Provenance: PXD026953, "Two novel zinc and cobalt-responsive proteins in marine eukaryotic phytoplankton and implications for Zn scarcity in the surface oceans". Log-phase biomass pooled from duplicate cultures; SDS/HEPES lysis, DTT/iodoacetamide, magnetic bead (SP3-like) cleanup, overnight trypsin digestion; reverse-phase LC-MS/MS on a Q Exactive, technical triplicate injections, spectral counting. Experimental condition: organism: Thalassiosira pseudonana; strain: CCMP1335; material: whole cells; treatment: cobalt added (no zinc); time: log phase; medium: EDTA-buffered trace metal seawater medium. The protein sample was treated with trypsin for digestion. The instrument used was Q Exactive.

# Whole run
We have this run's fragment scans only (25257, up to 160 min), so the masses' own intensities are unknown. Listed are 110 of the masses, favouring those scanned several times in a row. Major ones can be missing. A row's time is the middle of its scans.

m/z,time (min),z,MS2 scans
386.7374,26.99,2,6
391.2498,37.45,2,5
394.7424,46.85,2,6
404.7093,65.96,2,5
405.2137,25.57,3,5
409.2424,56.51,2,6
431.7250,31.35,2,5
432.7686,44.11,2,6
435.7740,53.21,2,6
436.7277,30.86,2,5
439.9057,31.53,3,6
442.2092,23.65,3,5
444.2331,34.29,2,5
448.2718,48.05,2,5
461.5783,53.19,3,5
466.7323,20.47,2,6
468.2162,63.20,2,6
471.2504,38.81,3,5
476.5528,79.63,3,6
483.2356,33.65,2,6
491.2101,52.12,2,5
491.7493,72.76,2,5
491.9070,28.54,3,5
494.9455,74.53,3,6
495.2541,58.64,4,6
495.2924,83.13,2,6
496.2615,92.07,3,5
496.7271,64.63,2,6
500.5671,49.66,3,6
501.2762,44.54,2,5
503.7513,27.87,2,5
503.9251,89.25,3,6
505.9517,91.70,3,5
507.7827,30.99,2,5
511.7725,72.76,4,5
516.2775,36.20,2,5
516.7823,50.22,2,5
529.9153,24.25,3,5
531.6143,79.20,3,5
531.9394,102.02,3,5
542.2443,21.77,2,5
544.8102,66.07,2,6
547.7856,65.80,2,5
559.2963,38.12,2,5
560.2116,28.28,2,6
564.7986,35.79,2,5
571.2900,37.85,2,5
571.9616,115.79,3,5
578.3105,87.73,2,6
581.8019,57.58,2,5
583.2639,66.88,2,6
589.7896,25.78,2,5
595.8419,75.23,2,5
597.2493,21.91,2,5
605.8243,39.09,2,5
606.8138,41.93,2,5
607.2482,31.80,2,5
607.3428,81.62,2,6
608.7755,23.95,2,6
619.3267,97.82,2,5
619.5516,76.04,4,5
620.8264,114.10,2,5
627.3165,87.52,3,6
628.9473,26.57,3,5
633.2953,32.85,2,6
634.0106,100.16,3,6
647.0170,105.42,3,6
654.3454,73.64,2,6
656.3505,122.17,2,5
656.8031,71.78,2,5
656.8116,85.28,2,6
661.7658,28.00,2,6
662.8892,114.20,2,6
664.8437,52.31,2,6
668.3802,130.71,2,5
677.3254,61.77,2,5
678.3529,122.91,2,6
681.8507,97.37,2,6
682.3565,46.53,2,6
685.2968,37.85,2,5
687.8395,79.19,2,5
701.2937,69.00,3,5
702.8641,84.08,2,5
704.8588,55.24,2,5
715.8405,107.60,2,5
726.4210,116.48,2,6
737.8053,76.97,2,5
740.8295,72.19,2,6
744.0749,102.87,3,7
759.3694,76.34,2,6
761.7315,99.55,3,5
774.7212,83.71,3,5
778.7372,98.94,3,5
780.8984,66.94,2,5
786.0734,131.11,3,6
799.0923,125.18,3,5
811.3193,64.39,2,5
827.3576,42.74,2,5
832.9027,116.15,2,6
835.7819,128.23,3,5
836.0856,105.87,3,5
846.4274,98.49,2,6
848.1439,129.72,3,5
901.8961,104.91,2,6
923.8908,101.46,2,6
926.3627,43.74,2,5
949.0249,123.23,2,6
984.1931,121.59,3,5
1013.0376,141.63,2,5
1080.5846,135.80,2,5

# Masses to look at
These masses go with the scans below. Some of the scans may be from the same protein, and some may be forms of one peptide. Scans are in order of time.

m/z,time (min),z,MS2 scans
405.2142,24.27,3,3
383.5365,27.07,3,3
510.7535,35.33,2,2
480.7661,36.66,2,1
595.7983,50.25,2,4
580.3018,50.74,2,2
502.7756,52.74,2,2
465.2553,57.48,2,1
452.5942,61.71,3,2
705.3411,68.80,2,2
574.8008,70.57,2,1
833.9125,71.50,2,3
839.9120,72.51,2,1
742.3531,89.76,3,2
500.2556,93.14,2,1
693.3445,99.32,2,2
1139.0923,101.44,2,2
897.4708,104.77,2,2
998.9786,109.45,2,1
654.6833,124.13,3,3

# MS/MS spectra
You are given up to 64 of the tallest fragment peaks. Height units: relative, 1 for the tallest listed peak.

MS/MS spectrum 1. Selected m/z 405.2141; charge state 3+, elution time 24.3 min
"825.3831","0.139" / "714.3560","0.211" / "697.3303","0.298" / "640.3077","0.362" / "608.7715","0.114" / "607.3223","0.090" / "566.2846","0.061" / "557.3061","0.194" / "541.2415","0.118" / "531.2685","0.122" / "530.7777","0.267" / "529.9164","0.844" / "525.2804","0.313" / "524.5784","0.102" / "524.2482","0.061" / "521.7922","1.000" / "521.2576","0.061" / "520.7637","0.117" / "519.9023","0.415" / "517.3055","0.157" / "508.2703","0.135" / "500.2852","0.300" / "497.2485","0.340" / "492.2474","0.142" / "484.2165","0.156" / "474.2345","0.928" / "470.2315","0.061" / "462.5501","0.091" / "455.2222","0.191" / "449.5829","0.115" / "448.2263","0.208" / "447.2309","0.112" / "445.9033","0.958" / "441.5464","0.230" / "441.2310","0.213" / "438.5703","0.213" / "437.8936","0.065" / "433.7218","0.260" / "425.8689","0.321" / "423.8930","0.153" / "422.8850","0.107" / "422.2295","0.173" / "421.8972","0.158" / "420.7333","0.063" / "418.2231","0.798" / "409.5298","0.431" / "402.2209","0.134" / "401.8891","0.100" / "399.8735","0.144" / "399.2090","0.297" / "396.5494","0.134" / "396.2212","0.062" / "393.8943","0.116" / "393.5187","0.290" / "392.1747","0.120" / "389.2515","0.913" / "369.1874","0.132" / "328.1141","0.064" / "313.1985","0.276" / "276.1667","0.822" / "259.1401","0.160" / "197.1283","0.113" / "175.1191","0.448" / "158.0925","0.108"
Assigned peaks: y1-NH3 (158.0925); y1 (175.1191); y2-NH3 (259.1401); y2 (276.1667); b3 (313.1985); internal PDD (328.1141); internal RPD (369.1874); y3 (389.2515); prec-H2O^3+ (399.2090); internal RPDD (484.2165); y4-NH3 (500.2852); y4 (517.3055); y9-NH3^2+ (520.7637); b5 (525.2804); y5-NH3 (557.3061); prec^2+ (607.3223); b6 (640.3077); b7 (697.3303); b8 (825.3831)
Candidate: GVRPDDGQITR - firm, 99%
Source protein: Uncharacterized protein (THAPS_23414, B5YMN0, Thalassiosira pseudonana)

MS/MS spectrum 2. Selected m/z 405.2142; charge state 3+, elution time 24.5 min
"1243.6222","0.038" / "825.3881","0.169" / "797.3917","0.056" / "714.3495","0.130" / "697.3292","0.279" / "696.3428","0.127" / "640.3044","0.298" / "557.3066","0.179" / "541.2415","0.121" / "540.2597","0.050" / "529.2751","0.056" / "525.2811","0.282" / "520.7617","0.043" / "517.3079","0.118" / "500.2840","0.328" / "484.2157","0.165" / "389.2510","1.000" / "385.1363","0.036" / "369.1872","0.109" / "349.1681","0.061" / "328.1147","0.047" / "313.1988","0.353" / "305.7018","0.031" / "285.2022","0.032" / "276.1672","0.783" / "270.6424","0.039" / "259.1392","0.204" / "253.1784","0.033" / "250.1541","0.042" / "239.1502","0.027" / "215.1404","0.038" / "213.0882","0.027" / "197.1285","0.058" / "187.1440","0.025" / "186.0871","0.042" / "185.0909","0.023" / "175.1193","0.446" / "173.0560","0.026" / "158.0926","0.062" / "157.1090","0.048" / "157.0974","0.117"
Same precursor as scan 1 and at about the same time. Shared peaks include that scan's b5, b6, b7, b8, y1, y2, y3 and y4.
Assigned peaks: b2 (157.0974); y1-H2O (157.1090); y1-NH3 (158.0926); internal DG (173.0560); y1 (175.1193); internal PD-CO (185.0909); internal GQ (186.0871); internal IT-CO (187.1440); internal IT-H2O (197.1285); internal PD (213.0882); internal IT (215.1404); y4-H2O^2+ (250.1541); y2-NH3 (259.1392); y2 (276.1672); a3 (285.2022); b3 (313.1988); internal PDD (328.1147); b7^2+ (349.1681); internal RPD (369.1872); internal PDDG (385.1363); y3 (389.2510); internal RPDD (484.2157); y4-NH3 (500.2840); y4 (517.3079); y9-NH3^2+ (520.7617); b5 (525.2811); y9^2+ (529.2751); y5-NH3 (557.3066); b6 (640.3044); b7 (697.3292); a8 (797.3917); b8 (825.3881)
Candidate: GVRPDDGQITR - firm, 99%
Source protein: Uncharacterized protein (THAPS_23414, B5YMN0, Thalassiosira pseudonana)

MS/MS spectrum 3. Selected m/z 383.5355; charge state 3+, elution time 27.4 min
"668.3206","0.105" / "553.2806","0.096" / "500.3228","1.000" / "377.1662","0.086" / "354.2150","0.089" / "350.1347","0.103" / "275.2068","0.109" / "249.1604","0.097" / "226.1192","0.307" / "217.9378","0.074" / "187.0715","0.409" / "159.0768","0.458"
Assigned peaks: a2 (159.0768); b2 (187.0715); internal PQ (226.1192); y2 (275.2068); internal GEY (350.1347); internal PQK (354.2150); y4 (500.3228)
Candidate: GEGEYIPQKK - good, 90%
Source protein: GS catalytic domain-containing protein (GLNN, B8CGK1, Thalassiosira pseudonana)

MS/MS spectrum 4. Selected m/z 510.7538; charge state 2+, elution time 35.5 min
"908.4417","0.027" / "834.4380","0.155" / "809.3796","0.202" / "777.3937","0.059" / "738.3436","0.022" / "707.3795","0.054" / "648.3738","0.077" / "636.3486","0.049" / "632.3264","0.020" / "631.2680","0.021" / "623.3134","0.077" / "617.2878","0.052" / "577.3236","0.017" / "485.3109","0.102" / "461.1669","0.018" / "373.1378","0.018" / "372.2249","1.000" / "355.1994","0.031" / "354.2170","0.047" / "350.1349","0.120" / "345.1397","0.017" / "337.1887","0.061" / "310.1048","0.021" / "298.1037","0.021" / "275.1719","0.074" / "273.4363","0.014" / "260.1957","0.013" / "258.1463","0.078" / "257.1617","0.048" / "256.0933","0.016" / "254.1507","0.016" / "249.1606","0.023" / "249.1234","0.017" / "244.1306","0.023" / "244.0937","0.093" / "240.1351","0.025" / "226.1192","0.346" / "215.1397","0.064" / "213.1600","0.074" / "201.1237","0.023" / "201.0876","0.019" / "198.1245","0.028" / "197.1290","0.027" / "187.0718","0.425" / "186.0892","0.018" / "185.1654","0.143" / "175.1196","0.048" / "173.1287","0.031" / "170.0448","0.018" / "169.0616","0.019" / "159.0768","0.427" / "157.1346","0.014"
Assigned peaks: a2 (159.0768); b2-H2O (169.0616); b2 (187.0718); internal PQ-CO (198.1245); internal PQ (226.1192); b3 (244.0937); y2-H2O (257.1617); y2-NH3 (258.1463); y2 (275.1719); a4 (345.1397); internal GEY (350.1349); y3-H2O (354.2170); y3-NH3 (355.1994); y3 (372.2249); b4 (373.1378); y4 (485.3109); b6-H2O (631.2680); y5 (648.3738); y7 (834.4380)
Candidate: GEGEYIPQK - firm, 99%
Source protein: GS catalytic domain-containing protein (GLNN, B8CGK1, Thalassiosira pseudonana)

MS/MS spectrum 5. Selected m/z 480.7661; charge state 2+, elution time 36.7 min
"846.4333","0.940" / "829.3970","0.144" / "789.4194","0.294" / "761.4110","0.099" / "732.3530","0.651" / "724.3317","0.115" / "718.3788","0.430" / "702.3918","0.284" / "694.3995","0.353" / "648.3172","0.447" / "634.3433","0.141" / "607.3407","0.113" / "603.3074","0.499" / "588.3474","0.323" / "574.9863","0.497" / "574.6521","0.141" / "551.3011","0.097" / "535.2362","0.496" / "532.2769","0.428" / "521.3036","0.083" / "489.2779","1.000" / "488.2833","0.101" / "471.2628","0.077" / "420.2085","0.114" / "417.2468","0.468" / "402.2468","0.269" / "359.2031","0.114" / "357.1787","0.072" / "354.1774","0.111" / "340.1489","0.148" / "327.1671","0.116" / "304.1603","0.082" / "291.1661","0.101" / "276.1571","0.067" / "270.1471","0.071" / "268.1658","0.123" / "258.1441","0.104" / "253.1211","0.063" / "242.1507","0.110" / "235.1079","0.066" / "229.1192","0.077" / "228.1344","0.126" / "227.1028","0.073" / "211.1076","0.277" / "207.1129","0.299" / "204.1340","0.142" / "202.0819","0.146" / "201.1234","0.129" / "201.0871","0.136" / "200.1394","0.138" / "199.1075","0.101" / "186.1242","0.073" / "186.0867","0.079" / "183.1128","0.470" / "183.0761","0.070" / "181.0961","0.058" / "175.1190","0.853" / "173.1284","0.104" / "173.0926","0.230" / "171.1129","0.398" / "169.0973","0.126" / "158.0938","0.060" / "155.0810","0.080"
Assigned peaks: y1-NH3 (158.0938); b2 (171.1129); y1 (175.1190); b3 (258.1441); b4-H2O (354.1774); y3 (402.2468); b5 (471.2628); y4 (489.2779); y5 (588.3474); y6 (702.3918); y7 (789.4194); y8 (846.4333)
Candidate: LGSNVSNLR picked at isotope +1 - firm, 99%
Source protein: Guanylate kinase-like domain-containing protein (THAPS_23507, B5YN95, Thalassiosira pseudonana)

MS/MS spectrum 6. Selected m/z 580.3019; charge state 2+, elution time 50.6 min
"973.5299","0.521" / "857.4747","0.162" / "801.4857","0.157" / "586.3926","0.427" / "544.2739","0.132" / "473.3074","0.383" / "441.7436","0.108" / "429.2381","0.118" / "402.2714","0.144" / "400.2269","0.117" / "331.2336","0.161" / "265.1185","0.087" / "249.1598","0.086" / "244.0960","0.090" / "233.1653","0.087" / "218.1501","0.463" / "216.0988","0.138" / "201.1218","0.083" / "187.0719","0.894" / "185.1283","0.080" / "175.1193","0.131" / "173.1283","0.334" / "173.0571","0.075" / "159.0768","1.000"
Assigned peaks: a2 (159.0768); internal GD (173.0571); internal LA (185.1283); b2 (187.0719); y2-NH3 (201.1218); a3 (216.0988); y2 (218.1501); b3 (244.0960); y3 (331.2336); y4 (402.2714); y5 (473.3074); y6 (586.3926); y8 (801.4857); y10 (973.5299)
Candidate: GEGDSQLAAIAK - firm, 99%
Source protein: Uncharacterized protein (THAPSDRAFT_261275, B8BTT8, Thalassiosira pseudonana)

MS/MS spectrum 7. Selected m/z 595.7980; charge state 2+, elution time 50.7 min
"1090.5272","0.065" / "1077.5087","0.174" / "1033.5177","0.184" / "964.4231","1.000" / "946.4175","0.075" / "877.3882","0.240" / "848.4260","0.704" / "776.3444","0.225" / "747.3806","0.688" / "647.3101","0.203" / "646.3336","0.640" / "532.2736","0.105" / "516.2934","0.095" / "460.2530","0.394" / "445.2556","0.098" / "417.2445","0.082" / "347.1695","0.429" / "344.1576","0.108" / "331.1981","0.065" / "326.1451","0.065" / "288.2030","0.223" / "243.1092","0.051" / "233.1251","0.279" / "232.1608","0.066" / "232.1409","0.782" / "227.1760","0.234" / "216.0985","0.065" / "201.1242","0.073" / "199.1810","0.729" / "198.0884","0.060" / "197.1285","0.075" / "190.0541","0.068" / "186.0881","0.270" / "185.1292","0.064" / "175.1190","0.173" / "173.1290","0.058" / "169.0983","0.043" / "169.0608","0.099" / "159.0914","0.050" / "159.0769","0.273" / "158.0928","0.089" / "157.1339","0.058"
Assigned peaks: y1-NH3 (158.0928); y1 (175.1190); a2 (199.1810); b2 (227.1760); y2 (288.2030); y3 (417.2445); y4 (532.2736); y6 (776.3444); y7 (877.3882); y8-H2O (946.4175); y8 (964.4231); y9 (1077.5087)
Candidate: LLSTEDDEIR - firm, 99%
Source protein: Aconitate hydratase B (acnB, B8C3V9, Thalassiosira pseudonana)

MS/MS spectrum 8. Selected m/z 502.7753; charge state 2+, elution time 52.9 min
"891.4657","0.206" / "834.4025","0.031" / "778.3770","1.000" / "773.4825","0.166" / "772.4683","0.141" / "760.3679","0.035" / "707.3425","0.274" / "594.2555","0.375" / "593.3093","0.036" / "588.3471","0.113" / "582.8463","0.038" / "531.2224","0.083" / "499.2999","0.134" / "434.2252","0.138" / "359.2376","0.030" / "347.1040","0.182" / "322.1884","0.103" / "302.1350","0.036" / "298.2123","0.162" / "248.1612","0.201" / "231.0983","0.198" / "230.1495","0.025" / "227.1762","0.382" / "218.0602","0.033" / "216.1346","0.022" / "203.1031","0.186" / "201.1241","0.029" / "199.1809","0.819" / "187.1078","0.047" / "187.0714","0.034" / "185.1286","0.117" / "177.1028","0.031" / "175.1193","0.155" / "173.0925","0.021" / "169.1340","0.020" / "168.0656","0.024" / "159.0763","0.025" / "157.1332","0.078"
Assigned peaks: internal LA-CO (157.1332); internal GE-CO (159.0763); internal LA (185.1286); internal GE (187.0714); a2 (199.1809); internal ET-CO (203.1031); internal C[Carbamidomethyl]G (218.0602); b2 (227.1762); y2-H2O (230.1495); internal ET (231.0983); y2 (248.1612); b3 (298.2123); internal C[Carbamidomethyl]GE (347.1040); y4 (434.2252); y5 (594.2555); y6 (707.3425); y7-H2O (760.3679); y7 (778.3770); y8 (891.4657)
Candidate: ILALC[Carbamidomethyl]GETK - good, 95%
Source protein: chitin synthase (THAPS_263298, B5YNX7, Thalassiosira pseudonana)

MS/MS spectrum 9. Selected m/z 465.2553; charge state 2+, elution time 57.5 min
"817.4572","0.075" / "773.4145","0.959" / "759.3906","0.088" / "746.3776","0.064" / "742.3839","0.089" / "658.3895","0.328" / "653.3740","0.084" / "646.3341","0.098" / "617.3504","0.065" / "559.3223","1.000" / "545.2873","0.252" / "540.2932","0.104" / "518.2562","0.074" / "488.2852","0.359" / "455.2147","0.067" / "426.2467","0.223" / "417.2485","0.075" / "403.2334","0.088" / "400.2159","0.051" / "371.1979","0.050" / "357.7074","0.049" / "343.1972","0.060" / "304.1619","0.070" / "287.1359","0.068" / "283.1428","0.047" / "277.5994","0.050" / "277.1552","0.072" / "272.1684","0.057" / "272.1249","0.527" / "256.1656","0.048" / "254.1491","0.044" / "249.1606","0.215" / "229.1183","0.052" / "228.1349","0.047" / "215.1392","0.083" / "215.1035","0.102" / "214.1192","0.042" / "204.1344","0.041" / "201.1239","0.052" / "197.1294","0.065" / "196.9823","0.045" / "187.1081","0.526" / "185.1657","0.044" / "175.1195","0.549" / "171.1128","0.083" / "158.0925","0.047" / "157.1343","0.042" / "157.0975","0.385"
Assigned peaks: b2 (157.0975); y1-NH3 (158.0925); internal VA (171.1128); y1 (175.1195); internal VD-CO (187.1081); internal VD (215.1035); internal AAL (256.1656); b3 (272.1249); y2-NH3 (287.1359); y2 (304.1619); a4 (343.1972); b4 (371.1979); y3-NH3 (400.2159); y3 (417.2485); y4 (488.2852); y5 (559.3223); y6 (658.3895); y7 (773.4145)
Candidate: GVDVAALER - firm, 99%
Source protein: Guanylate kinase-like domain-containing protein (THAPS_23507, B5YN95, Thalassiosira pseudonana)

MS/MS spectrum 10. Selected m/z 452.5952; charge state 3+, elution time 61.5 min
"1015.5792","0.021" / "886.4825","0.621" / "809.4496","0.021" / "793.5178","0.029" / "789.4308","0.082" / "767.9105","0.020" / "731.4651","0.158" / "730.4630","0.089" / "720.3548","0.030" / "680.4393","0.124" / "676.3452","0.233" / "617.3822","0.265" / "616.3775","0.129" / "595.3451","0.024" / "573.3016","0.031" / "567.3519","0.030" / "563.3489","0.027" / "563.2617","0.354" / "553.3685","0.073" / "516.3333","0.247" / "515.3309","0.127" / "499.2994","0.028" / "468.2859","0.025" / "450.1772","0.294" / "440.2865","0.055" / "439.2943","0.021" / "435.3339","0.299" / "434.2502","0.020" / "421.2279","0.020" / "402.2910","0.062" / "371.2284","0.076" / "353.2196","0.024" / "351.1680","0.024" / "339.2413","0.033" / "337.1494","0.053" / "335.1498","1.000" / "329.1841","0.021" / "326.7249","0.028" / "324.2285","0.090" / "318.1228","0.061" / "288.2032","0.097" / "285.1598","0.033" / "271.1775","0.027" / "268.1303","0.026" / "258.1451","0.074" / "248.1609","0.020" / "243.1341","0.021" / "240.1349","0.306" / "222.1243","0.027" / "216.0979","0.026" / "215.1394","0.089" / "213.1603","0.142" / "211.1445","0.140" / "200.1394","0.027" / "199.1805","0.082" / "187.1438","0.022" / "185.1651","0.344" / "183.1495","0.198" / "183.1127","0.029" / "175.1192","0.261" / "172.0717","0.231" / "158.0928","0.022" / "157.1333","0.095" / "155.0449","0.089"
Assigned peaks: y1-NH3 (158.0928); y1 (175.1192); internal PI-CO (183.1495); a2 (185.1651); internal PI (211.1445); b2 (213.1603); internal LE-CO (215.1394); internal EK-H2O (240.1349); internal LE (243.1341); internal EK (258.1451); y2-NH3 (318.1228); internal PIL (324.2285); y2 (335.1498); internal KPI (339.2413); internal LEK-H2O (353.2196); internal LEK (371.2284); y3 (450.1772); internal LEKP (468.2859); y4 (563.2617); b5 (567.3519); y5 (676.3452); b6 (680.4393); y6 (789.4308); b7 (793.5178); y7 (886.4825)
Candidate: VLEKPILIDC[Carbamidomethyl]R - firm, 99%
Source protein: RL13A, ribosomal protein 13A 60S large ribosomal subunit (RL13A, B8C0R3, Thalassiosira pseudonana)

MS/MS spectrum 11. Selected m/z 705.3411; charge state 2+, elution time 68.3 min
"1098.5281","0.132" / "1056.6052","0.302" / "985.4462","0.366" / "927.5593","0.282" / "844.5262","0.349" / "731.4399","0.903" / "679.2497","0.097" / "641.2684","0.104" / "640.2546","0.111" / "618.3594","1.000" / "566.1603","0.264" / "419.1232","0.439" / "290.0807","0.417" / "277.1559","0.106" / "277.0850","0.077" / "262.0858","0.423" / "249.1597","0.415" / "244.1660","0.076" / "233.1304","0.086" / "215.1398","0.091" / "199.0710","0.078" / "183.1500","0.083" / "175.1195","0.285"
Assigned peaks: y1 (175.1195); a2 (262.0858); internal EM[Oxidation] (277.0850); b2 (290.0807); b3 (419.1232); b4 (566.1603); y6 (618.3594); b5 (679.2497); y7 (731.4399); y8 (844.5262); y9-CH4SO (927.5593); y10-CH4SO (1056.6052)
Candidate: C[Carbamidomethyl]EEM[Oxidation]IISGSLVR - firm, 99%
Source protein: RL13A, ribosomal protein 13A 60S large ribosomal subunit (RL13A, B8C0R3, Thalassiosira pseudonana)

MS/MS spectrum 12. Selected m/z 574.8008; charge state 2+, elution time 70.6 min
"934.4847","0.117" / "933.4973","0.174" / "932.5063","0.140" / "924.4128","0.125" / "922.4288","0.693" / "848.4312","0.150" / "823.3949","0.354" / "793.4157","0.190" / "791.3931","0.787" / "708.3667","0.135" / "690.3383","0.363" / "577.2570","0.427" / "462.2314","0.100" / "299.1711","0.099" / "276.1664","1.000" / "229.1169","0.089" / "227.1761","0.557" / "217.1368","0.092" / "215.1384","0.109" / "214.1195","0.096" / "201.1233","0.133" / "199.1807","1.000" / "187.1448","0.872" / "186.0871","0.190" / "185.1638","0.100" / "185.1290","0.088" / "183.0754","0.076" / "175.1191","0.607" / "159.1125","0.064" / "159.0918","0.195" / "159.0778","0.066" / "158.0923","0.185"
Assigned peaks: y1-NH3 (158.0923); y1 (175.1191); internal TI-CO (187.1448); a2 (199.1807); internal ID-CO (201.1233); internal TI (215.1384); b2 (227.1761); internal ID (229.1169); y2 (276.1664); y4 (462.2314); y5 (577.2570); y6 (690.3383); y7 (791.3931); y8 (922.4288)
Candidate: LLMTIDADTR - firm, 99%
Source protein: chitin synthase (THAPS_263298, B5YNX7, Thalassiosira pseudonana)

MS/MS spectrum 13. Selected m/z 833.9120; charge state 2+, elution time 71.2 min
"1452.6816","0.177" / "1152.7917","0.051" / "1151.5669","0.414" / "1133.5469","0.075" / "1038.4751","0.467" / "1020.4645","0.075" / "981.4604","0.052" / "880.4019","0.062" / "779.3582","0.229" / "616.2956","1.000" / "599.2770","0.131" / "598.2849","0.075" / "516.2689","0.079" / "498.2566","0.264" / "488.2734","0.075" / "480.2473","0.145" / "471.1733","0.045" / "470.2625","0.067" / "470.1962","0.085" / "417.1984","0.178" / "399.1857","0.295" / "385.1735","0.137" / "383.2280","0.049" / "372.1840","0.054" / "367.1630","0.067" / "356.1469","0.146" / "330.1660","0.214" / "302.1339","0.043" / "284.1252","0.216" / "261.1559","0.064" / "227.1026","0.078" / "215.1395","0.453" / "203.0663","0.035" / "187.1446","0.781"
Assigned peaks: a2 (187.1446); internal DS (203.0663); b2 (215.1395); internal PE (227.1026); y2 (261.1559); internal DSV-H2O (284.1252); internal DSV (302.1339); b3 (330.1660); internal PEE (356.1469); y3-H2O (372.1840); b4-H2O (399.1857); b4 (417.1984); a5 (488.2734); b5-H2O (498.2566); b5 (516.2689); y5-H2O (598.2849); y5 (616.2956); y6 (779.3582); y7 (880.4019); y8 (981.4604); y9-H2O (1020.4645); y9 (1038.4751); y10-H2O (1133.5469); y10 (1151.5669); y13 (1452.6816)
Candidate: TIDSVLGTTYPEENK - firm, 99%
Source protein: chitin synthase (THAPS_263298, B5YNX7, Thalassiosira pseudonana)

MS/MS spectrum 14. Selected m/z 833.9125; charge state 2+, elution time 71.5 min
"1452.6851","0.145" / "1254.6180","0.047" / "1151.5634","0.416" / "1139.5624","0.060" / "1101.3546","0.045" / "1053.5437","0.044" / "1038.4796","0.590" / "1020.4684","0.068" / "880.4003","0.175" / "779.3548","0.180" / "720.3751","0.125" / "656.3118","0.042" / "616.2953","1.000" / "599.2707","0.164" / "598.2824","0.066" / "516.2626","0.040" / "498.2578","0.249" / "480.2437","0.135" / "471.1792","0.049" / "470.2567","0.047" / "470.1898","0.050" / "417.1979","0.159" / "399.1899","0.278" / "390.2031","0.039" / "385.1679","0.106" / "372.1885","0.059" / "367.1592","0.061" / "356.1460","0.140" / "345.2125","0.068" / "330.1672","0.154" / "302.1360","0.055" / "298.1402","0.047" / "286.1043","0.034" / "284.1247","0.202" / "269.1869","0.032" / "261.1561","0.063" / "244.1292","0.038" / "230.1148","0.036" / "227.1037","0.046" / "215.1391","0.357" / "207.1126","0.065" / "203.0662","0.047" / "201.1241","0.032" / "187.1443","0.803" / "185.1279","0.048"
The same precursor as scan 13 and at about the same time. Recurring here: scan 13's b5, y2, y5, y6, y7, y9, y10 and y13.
Assigned peaks: a2 (187.1443); internal DS (203.0662); b2 (215.1391); internal PE (227.1037); y2-NH3 (244.1292); y2 (261.1561); internal DSV-H2O (284.1247); internal DSV (302.1360); b3 (330.1672); internal PEE (356.1460); y3-H2O (372.1885); y3 (390.2031); b4-H2O (399.1899); b4 (417.1979); internal PEEN (470.1898); b5-H2O (498.2578); b5 (516.2626); y5-H2O (598.2824); y5-NH3 (599.2707); y5 (616.2953); y6 (779.3548); y7 (880.4003); y9-H2O (1020.4684); y9 (1038.4796); y10 (1151.5634); y13 (1452.6851)
Candidate: TIDSVLGTTYPEENK - firm, 99%
Source protein: chitin synthase (THAPS_263298, B5YNX7, Thalassiosira pseudonana)

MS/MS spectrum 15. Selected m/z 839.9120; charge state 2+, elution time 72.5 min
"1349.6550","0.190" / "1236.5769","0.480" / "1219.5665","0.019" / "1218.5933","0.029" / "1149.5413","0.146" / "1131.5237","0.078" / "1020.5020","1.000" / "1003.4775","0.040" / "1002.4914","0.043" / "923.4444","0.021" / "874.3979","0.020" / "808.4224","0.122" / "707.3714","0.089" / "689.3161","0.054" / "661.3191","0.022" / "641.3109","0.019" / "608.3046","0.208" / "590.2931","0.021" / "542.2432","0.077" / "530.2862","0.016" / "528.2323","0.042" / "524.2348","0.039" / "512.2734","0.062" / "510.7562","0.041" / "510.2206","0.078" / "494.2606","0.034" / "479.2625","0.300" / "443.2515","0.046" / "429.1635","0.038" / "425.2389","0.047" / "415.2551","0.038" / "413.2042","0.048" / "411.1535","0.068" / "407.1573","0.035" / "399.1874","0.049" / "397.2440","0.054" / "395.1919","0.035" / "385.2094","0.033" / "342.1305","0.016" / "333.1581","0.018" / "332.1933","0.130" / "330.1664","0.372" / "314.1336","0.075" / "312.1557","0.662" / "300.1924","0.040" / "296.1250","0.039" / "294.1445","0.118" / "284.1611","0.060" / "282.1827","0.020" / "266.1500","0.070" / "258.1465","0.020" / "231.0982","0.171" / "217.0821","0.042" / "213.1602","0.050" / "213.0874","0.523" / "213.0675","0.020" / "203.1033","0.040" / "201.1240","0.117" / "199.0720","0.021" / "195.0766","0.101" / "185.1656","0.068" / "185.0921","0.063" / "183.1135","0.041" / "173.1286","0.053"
Assigned peaks: internal TV-CO (173.1286); internal TV-H2O (183.1135); internal VL-CO (185.1656); internal SE-H2O (199.0720); internal TV (201.1240); a2 (203.1033); b2-H2O (213.0874); internal VL (213.1602); internal SE (217.0821); b2 (231.0982); y2-NH3 (258.1465); internal VLS-H2O (282.1827); internal SEP-H2O (296.1250); internal VLS (300.1924); b3-H2O (312.1557); internal SEP (314.1336); b3 (330.1664); y3 (332.1933); internal FGQ (333.1581); internal EPD (342.1305); internal PDTV (413.2042); a4 (415.2551); b4-H2O (425.2389); internal SEPD (429.1635); b4 (443.2515); y4 (479.2625); y9^2+ (510.7562); b5-H2O (512.2734); b5 (530.2862); internal PDTVE (542.2432); y5-H2O (590.2931); y5 (608.3046); b6-H2O (641.3109); internal PDTVEF (689.3161); y6 (707.3714); y7 (808.4224); y8 (923.4444); y9-H2O (1002.4914); y9-NH3 (1003.4775); y9 (1020.5020); y10-H2O (1131.5237); y10 (1149.5413); y11 (1236.5769); y12 (1349.6550)
Candidate: ETVLSEPDTVEFGQK - firm, 99%
Source protein: Uncharacterized protein (THAPSDRAFT_6139, B8C5N8, Thalassiosira pseudonana)

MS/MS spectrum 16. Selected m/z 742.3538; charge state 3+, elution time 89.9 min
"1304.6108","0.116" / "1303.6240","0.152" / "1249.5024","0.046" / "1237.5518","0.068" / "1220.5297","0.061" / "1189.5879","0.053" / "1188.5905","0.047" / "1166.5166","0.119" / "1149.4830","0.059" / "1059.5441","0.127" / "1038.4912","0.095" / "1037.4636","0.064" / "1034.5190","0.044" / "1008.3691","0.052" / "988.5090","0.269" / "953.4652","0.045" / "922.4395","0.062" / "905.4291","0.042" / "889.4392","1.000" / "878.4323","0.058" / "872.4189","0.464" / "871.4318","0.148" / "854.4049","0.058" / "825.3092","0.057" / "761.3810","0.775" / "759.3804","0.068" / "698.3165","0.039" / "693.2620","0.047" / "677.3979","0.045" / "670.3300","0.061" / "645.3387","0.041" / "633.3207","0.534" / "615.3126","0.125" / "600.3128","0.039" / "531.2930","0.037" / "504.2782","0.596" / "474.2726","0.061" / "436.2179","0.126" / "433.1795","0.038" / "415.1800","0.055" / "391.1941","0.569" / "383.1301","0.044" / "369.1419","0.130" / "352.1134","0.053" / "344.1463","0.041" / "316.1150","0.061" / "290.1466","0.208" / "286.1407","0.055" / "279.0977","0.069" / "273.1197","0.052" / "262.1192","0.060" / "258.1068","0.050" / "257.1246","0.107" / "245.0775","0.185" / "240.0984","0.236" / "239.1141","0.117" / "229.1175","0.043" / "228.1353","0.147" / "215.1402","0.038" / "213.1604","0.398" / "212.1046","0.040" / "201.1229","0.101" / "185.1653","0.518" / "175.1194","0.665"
Assigned peaks: y1 (175.1194); a2 (185.1653); b2 (213.1604); internal LT (215.1402); internal VQ (228.1353); internal QE-H2O (240.0984); internal DE (245.0775); internal QQ (257.1246); internal QE (258.1068); internal FN (262.1192); y2-NH3 (273.1197); internal YD (279.0977); y2 (290.1466); internal DEA (316.1150); y3 (391.1941); internal DEAV (415.1800); y7-H2O^2+ (436.2179); b4 (474.2726); y4 (504.2782); b5 (531.2930); y5-H2O (615.3126); y5 (633.3207); b6 (645.3387); b7 (759.3804); y6 (761.3810); y7-H2O (871.4318); y7-NH3 (872.4189); y7 (889.4392); b8 (922.4395); y8 (988.5090); b9 (1037.4636); y9 (1059.5441); b10-NH3 (1149.4830); b10 (1166.5166); y10 (1188.5905); y10 isotope (1189.5879); b11-NH3 (1220.5297); b11 (1237.5518); y11 (1303.6240)
Candidate: VIFNGNNYDEAVQQELTDR - firm, 99%
Source protein: GS catalytic domain-containing protein (GLNN, B8CGK1, Thalassiosira pseudonana)

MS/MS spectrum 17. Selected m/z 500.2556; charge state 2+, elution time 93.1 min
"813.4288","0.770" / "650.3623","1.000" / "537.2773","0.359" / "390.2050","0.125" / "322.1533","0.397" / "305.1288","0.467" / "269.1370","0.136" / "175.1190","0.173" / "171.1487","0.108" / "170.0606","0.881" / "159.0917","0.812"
Assigned peaks: imm(W) (159.0917); y1 (175.1190); a2 (322.1533); y3 (390.2050); y4 (537.2773); y5 (650.3623); y6 (813.4288)
Candidate: WYLFNTR - firm, 99%
Source protein: Circumsporozoite protein (THAPSDRAFT_23894, B8C7M9, Thalassiosira pseudonana)

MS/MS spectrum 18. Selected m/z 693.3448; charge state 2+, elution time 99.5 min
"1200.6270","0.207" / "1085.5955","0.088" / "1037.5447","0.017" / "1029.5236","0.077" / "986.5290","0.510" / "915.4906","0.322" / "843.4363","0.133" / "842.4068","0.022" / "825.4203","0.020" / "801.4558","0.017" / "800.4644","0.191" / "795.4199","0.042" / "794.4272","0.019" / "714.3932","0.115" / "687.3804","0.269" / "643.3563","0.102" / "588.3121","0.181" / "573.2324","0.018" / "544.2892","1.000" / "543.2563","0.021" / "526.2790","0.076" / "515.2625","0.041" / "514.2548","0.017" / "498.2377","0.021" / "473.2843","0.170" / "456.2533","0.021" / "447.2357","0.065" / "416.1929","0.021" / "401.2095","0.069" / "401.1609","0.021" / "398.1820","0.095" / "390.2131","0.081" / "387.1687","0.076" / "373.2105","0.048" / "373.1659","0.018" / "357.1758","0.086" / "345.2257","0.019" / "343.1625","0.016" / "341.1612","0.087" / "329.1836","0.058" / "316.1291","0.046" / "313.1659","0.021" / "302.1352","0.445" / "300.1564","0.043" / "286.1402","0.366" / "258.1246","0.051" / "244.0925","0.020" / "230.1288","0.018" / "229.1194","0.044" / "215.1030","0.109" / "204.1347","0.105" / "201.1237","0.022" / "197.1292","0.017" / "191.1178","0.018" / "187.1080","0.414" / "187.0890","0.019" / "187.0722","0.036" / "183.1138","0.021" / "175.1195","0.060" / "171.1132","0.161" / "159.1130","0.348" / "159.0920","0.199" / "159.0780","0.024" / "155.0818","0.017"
Assigned peaks: internal PG (155.0818); internal DA-CO (159.0780); imm(W) (159.0920); b2 (171.1132); internal DA (187.0722); y2-NH3 (187.1080); internal VP (197.1292); internal LD-CO (201.1237); y2 (204.1347); internal LD (229.1194); internal AW-CO (230.1288); internal AW (258.1246); b3 (286.1402); internal LDA (300.1564); internal WE (316.1291); a4 (329.1836); internal PGW (341.1612); b4 (357.1758); internal AWE (387.1687); y3 (390.2131); internal PGWG (398.1820); y4 (447.2357); y9^2+ (515.2625); b5 (543.2563); y5 (544.2892); y6 (643.3563); y7 (714.3932); y8-H2O (825.4203); b8 (842.4068); y8 (843.4363); y9 (1029.5236)
Candidate: GLDAWEAVPGWGK - firm, 99%
Source protein: Uncharacterized protein (THAPSDRAFT_6139, B8C5N8, Thalassiosira pseudonana)

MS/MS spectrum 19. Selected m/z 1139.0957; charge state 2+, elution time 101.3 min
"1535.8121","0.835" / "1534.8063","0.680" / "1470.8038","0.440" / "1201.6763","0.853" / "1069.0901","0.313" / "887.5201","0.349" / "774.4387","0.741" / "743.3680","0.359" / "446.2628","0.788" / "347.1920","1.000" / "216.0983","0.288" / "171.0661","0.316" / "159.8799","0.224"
Assigned peaks: internal SQ (216.0983); y3 (347.1920); y4 (446.2628); b8 (743.3680); y7 (774.4387); y8 (887.5201); y11 (1201.6763); y14 (1534.8063); y14 isotope (1535.8121)
Candidate: AVGSSQNVSM[Oxidation]VNTVLNTIVAEK - good, 90%
Source protein: GS catalytic domain-containing protein (GLNN, B8CGK1, Thalassiosira pseudonana)

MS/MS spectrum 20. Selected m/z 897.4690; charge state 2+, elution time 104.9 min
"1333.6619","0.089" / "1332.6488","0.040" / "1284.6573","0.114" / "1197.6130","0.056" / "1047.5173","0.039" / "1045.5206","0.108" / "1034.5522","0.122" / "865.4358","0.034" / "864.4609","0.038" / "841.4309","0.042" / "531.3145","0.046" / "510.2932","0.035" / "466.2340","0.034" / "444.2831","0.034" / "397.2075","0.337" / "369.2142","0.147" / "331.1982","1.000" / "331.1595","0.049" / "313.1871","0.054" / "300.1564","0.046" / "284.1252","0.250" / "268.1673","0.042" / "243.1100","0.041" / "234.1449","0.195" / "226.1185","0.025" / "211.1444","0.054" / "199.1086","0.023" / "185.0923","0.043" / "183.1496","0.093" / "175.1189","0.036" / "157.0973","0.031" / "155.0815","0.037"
Assigned peaks: internal PG (155.0815); internal PS-CO (157.0973); a2 (183.1496); internal PS (185.0923); b2 (211.1444); y2 (234.1449); b3 (268.1673); internal PGE (284.1252); internal GEL (300.1564); y3-H2O (313.1871); y3 (331.1982); a4 (369.2142); b4 (397.2075); y4 (444.2831); b5 (510.2932); y5 (531.3145); y10 (1034.5522); b10 (1045.5206); y11 (1197.6130); y12 (1284.6573); b13-H2O (1332.6488)
Candidate: LPGELSYGLDFASIPSK - firm, 99%
Source protein: Uncharacterized protein (THAPSDRAFT_6139, B8C5N8, Thalassiosira pseudonana)

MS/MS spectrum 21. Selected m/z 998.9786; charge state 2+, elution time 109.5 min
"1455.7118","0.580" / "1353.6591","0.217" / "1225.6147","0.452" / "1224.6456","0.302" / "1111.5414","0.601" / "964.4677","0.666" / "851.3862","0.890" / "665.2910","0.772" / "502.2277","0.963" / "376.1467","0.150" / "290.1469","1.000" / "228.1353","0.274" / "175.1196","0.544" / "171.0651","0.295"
Assigned peaks: y1 (175.1196); b2 (228.1353); y2 (290.1469); y4 (502.2277); y5 (665.2910); y7 (851.3862); y8 (964.4677); y9 (1111.5414); y10 (1224.6456); y11 (1353.6591)
Candidate: LNEDATELFLSVYPDDR - firm, 99%
Source protein: chitin synthase (THAPS_263298, B5YNX7, Thalassiosira pseudonana)

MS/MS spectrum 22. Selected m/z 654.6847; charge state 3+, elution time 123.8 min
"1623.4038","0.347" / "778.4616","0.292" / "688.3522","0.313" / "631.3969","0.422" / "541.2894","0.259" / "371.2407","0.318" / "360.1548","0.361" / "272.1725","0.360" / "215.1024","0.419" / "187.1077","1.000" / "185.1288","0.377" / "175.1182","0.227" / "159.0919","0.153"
Assigned peaks: y1 (175.1182); a2 (187.1077); b2 (215.1024); y2 (272.1725); y3 (371.2407); y5 (631.3969); y6 (778.4616)
Candidate: DVVSNIGLEQEFFLVPR - good, 90%
Source protein: GS catalytic domain-containing protein (GLNN, B8CGK1, Thalassiosira pseudonana)

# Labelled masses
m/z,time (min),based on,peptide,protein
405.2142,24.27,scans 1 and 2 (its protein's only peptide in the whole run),GVRPDDGQITR,Uncharacterized protein (B5YMN0) (rests on one peptide)
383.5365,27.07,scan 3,GEGEYIPQKK,GLNN
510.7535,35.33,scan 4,GEGEYIPQK,GLNN
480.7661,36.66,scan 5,LGSNVSNLR picked at isotope +1,Guanylate kinase-like domain-containing protein (B5YN95)
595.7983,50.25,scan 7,LLSTEDDEIR,acnB
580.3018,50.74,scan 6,GEGDSQLAAIAK,Uncharacterized protein (B8BTT8)
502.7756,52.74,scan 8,ILALC[Carbamidomethyl]GETK,chitin synthase (B5YNX7)
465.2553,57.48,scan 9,GVDVAALER,Guanylate kinase-like domain-containing protein (B5YN95)
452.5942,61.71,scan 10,VLEKPILIDC[Carbamidomethyl]R,RL13A
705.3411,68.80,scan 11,C[Carbamidomethyl]EEM[Oxidation]IISGSLVR,RL13A
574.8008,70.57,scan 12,LLMTIDADTR,chitin synthase (B5YNX7)
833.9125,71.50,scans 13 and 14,TIDSVLGTTYPEENK,chitin synthase (B5YNX7)
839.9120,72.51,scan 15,ETVLSEPDTVEFGQK,Uncharacterized protein (B8C5N8)
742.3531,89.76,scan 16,VIFNGNNYDEAVQQELTDR,GLNN
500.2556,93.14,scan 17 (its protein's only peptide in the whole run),WYLFNTR,Circumsporozoite protein (B8C7M9) (rests on one peptide)
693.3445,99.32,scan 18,GLDAWEAVPGWGK,Uncharacterized protein (B8C5N8)
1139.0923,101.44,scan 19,AVGSSQNVSM[Oxidation]VNTVLNTIVAEK,GLNN
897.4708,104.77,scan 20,LPGELSYGLDFASIPSK,Uncharacterized protein (B8C5N8)
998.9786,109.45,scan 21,LNEDATELFLSVYPDDR,chitin synthase (B5YNX7)
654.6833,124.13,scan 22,DVVSNIGLEQEFFLVPR,GLNN

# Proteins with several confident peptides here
- Scans 3, 4, 16, 19 and 22: 5 peptides of GS catalytic domain-containing protein (GLNN, B8CGK1, Thalassiosira pseudonana). These scans cover residues 123-139, 350-359, 395-416 and 444-462 of its 624 residues.
- Scans 5 and 9: 2 peptides of Guanylate kinase-like domain-containing protein (THAPS_23507, B5YN95, Thalassiosira pseudonana). These scans cover residues 277-285 and 372-380 of its 583 residues.
- Scans 8, 12, 13, 14 and 21: 4 peptides of chitin synthase (THAPS_263298, B5YNX7, Thalassiosira pseudonana). These scans cover residues 47-63, 147-161, 295-304 and 323-331 of its 584 residues.
- Scans 10 and 11: 2 peptides of RL13A, ribosomal protein 13A 60S large ribosomal subunit (RL13A, B8C0R3, Thalassiosira pseudonana). These scans cover residues 2-12 and 38-49 of its 201 residues.
- Scans 15, 18 and 20: 3 peptides of Uncharacterized protein (THAPSDRAFT_6139, B8C5N8, Thalassiosira pseudonana). These scans cover residues 36-50 and 95-124 of its 215 residues.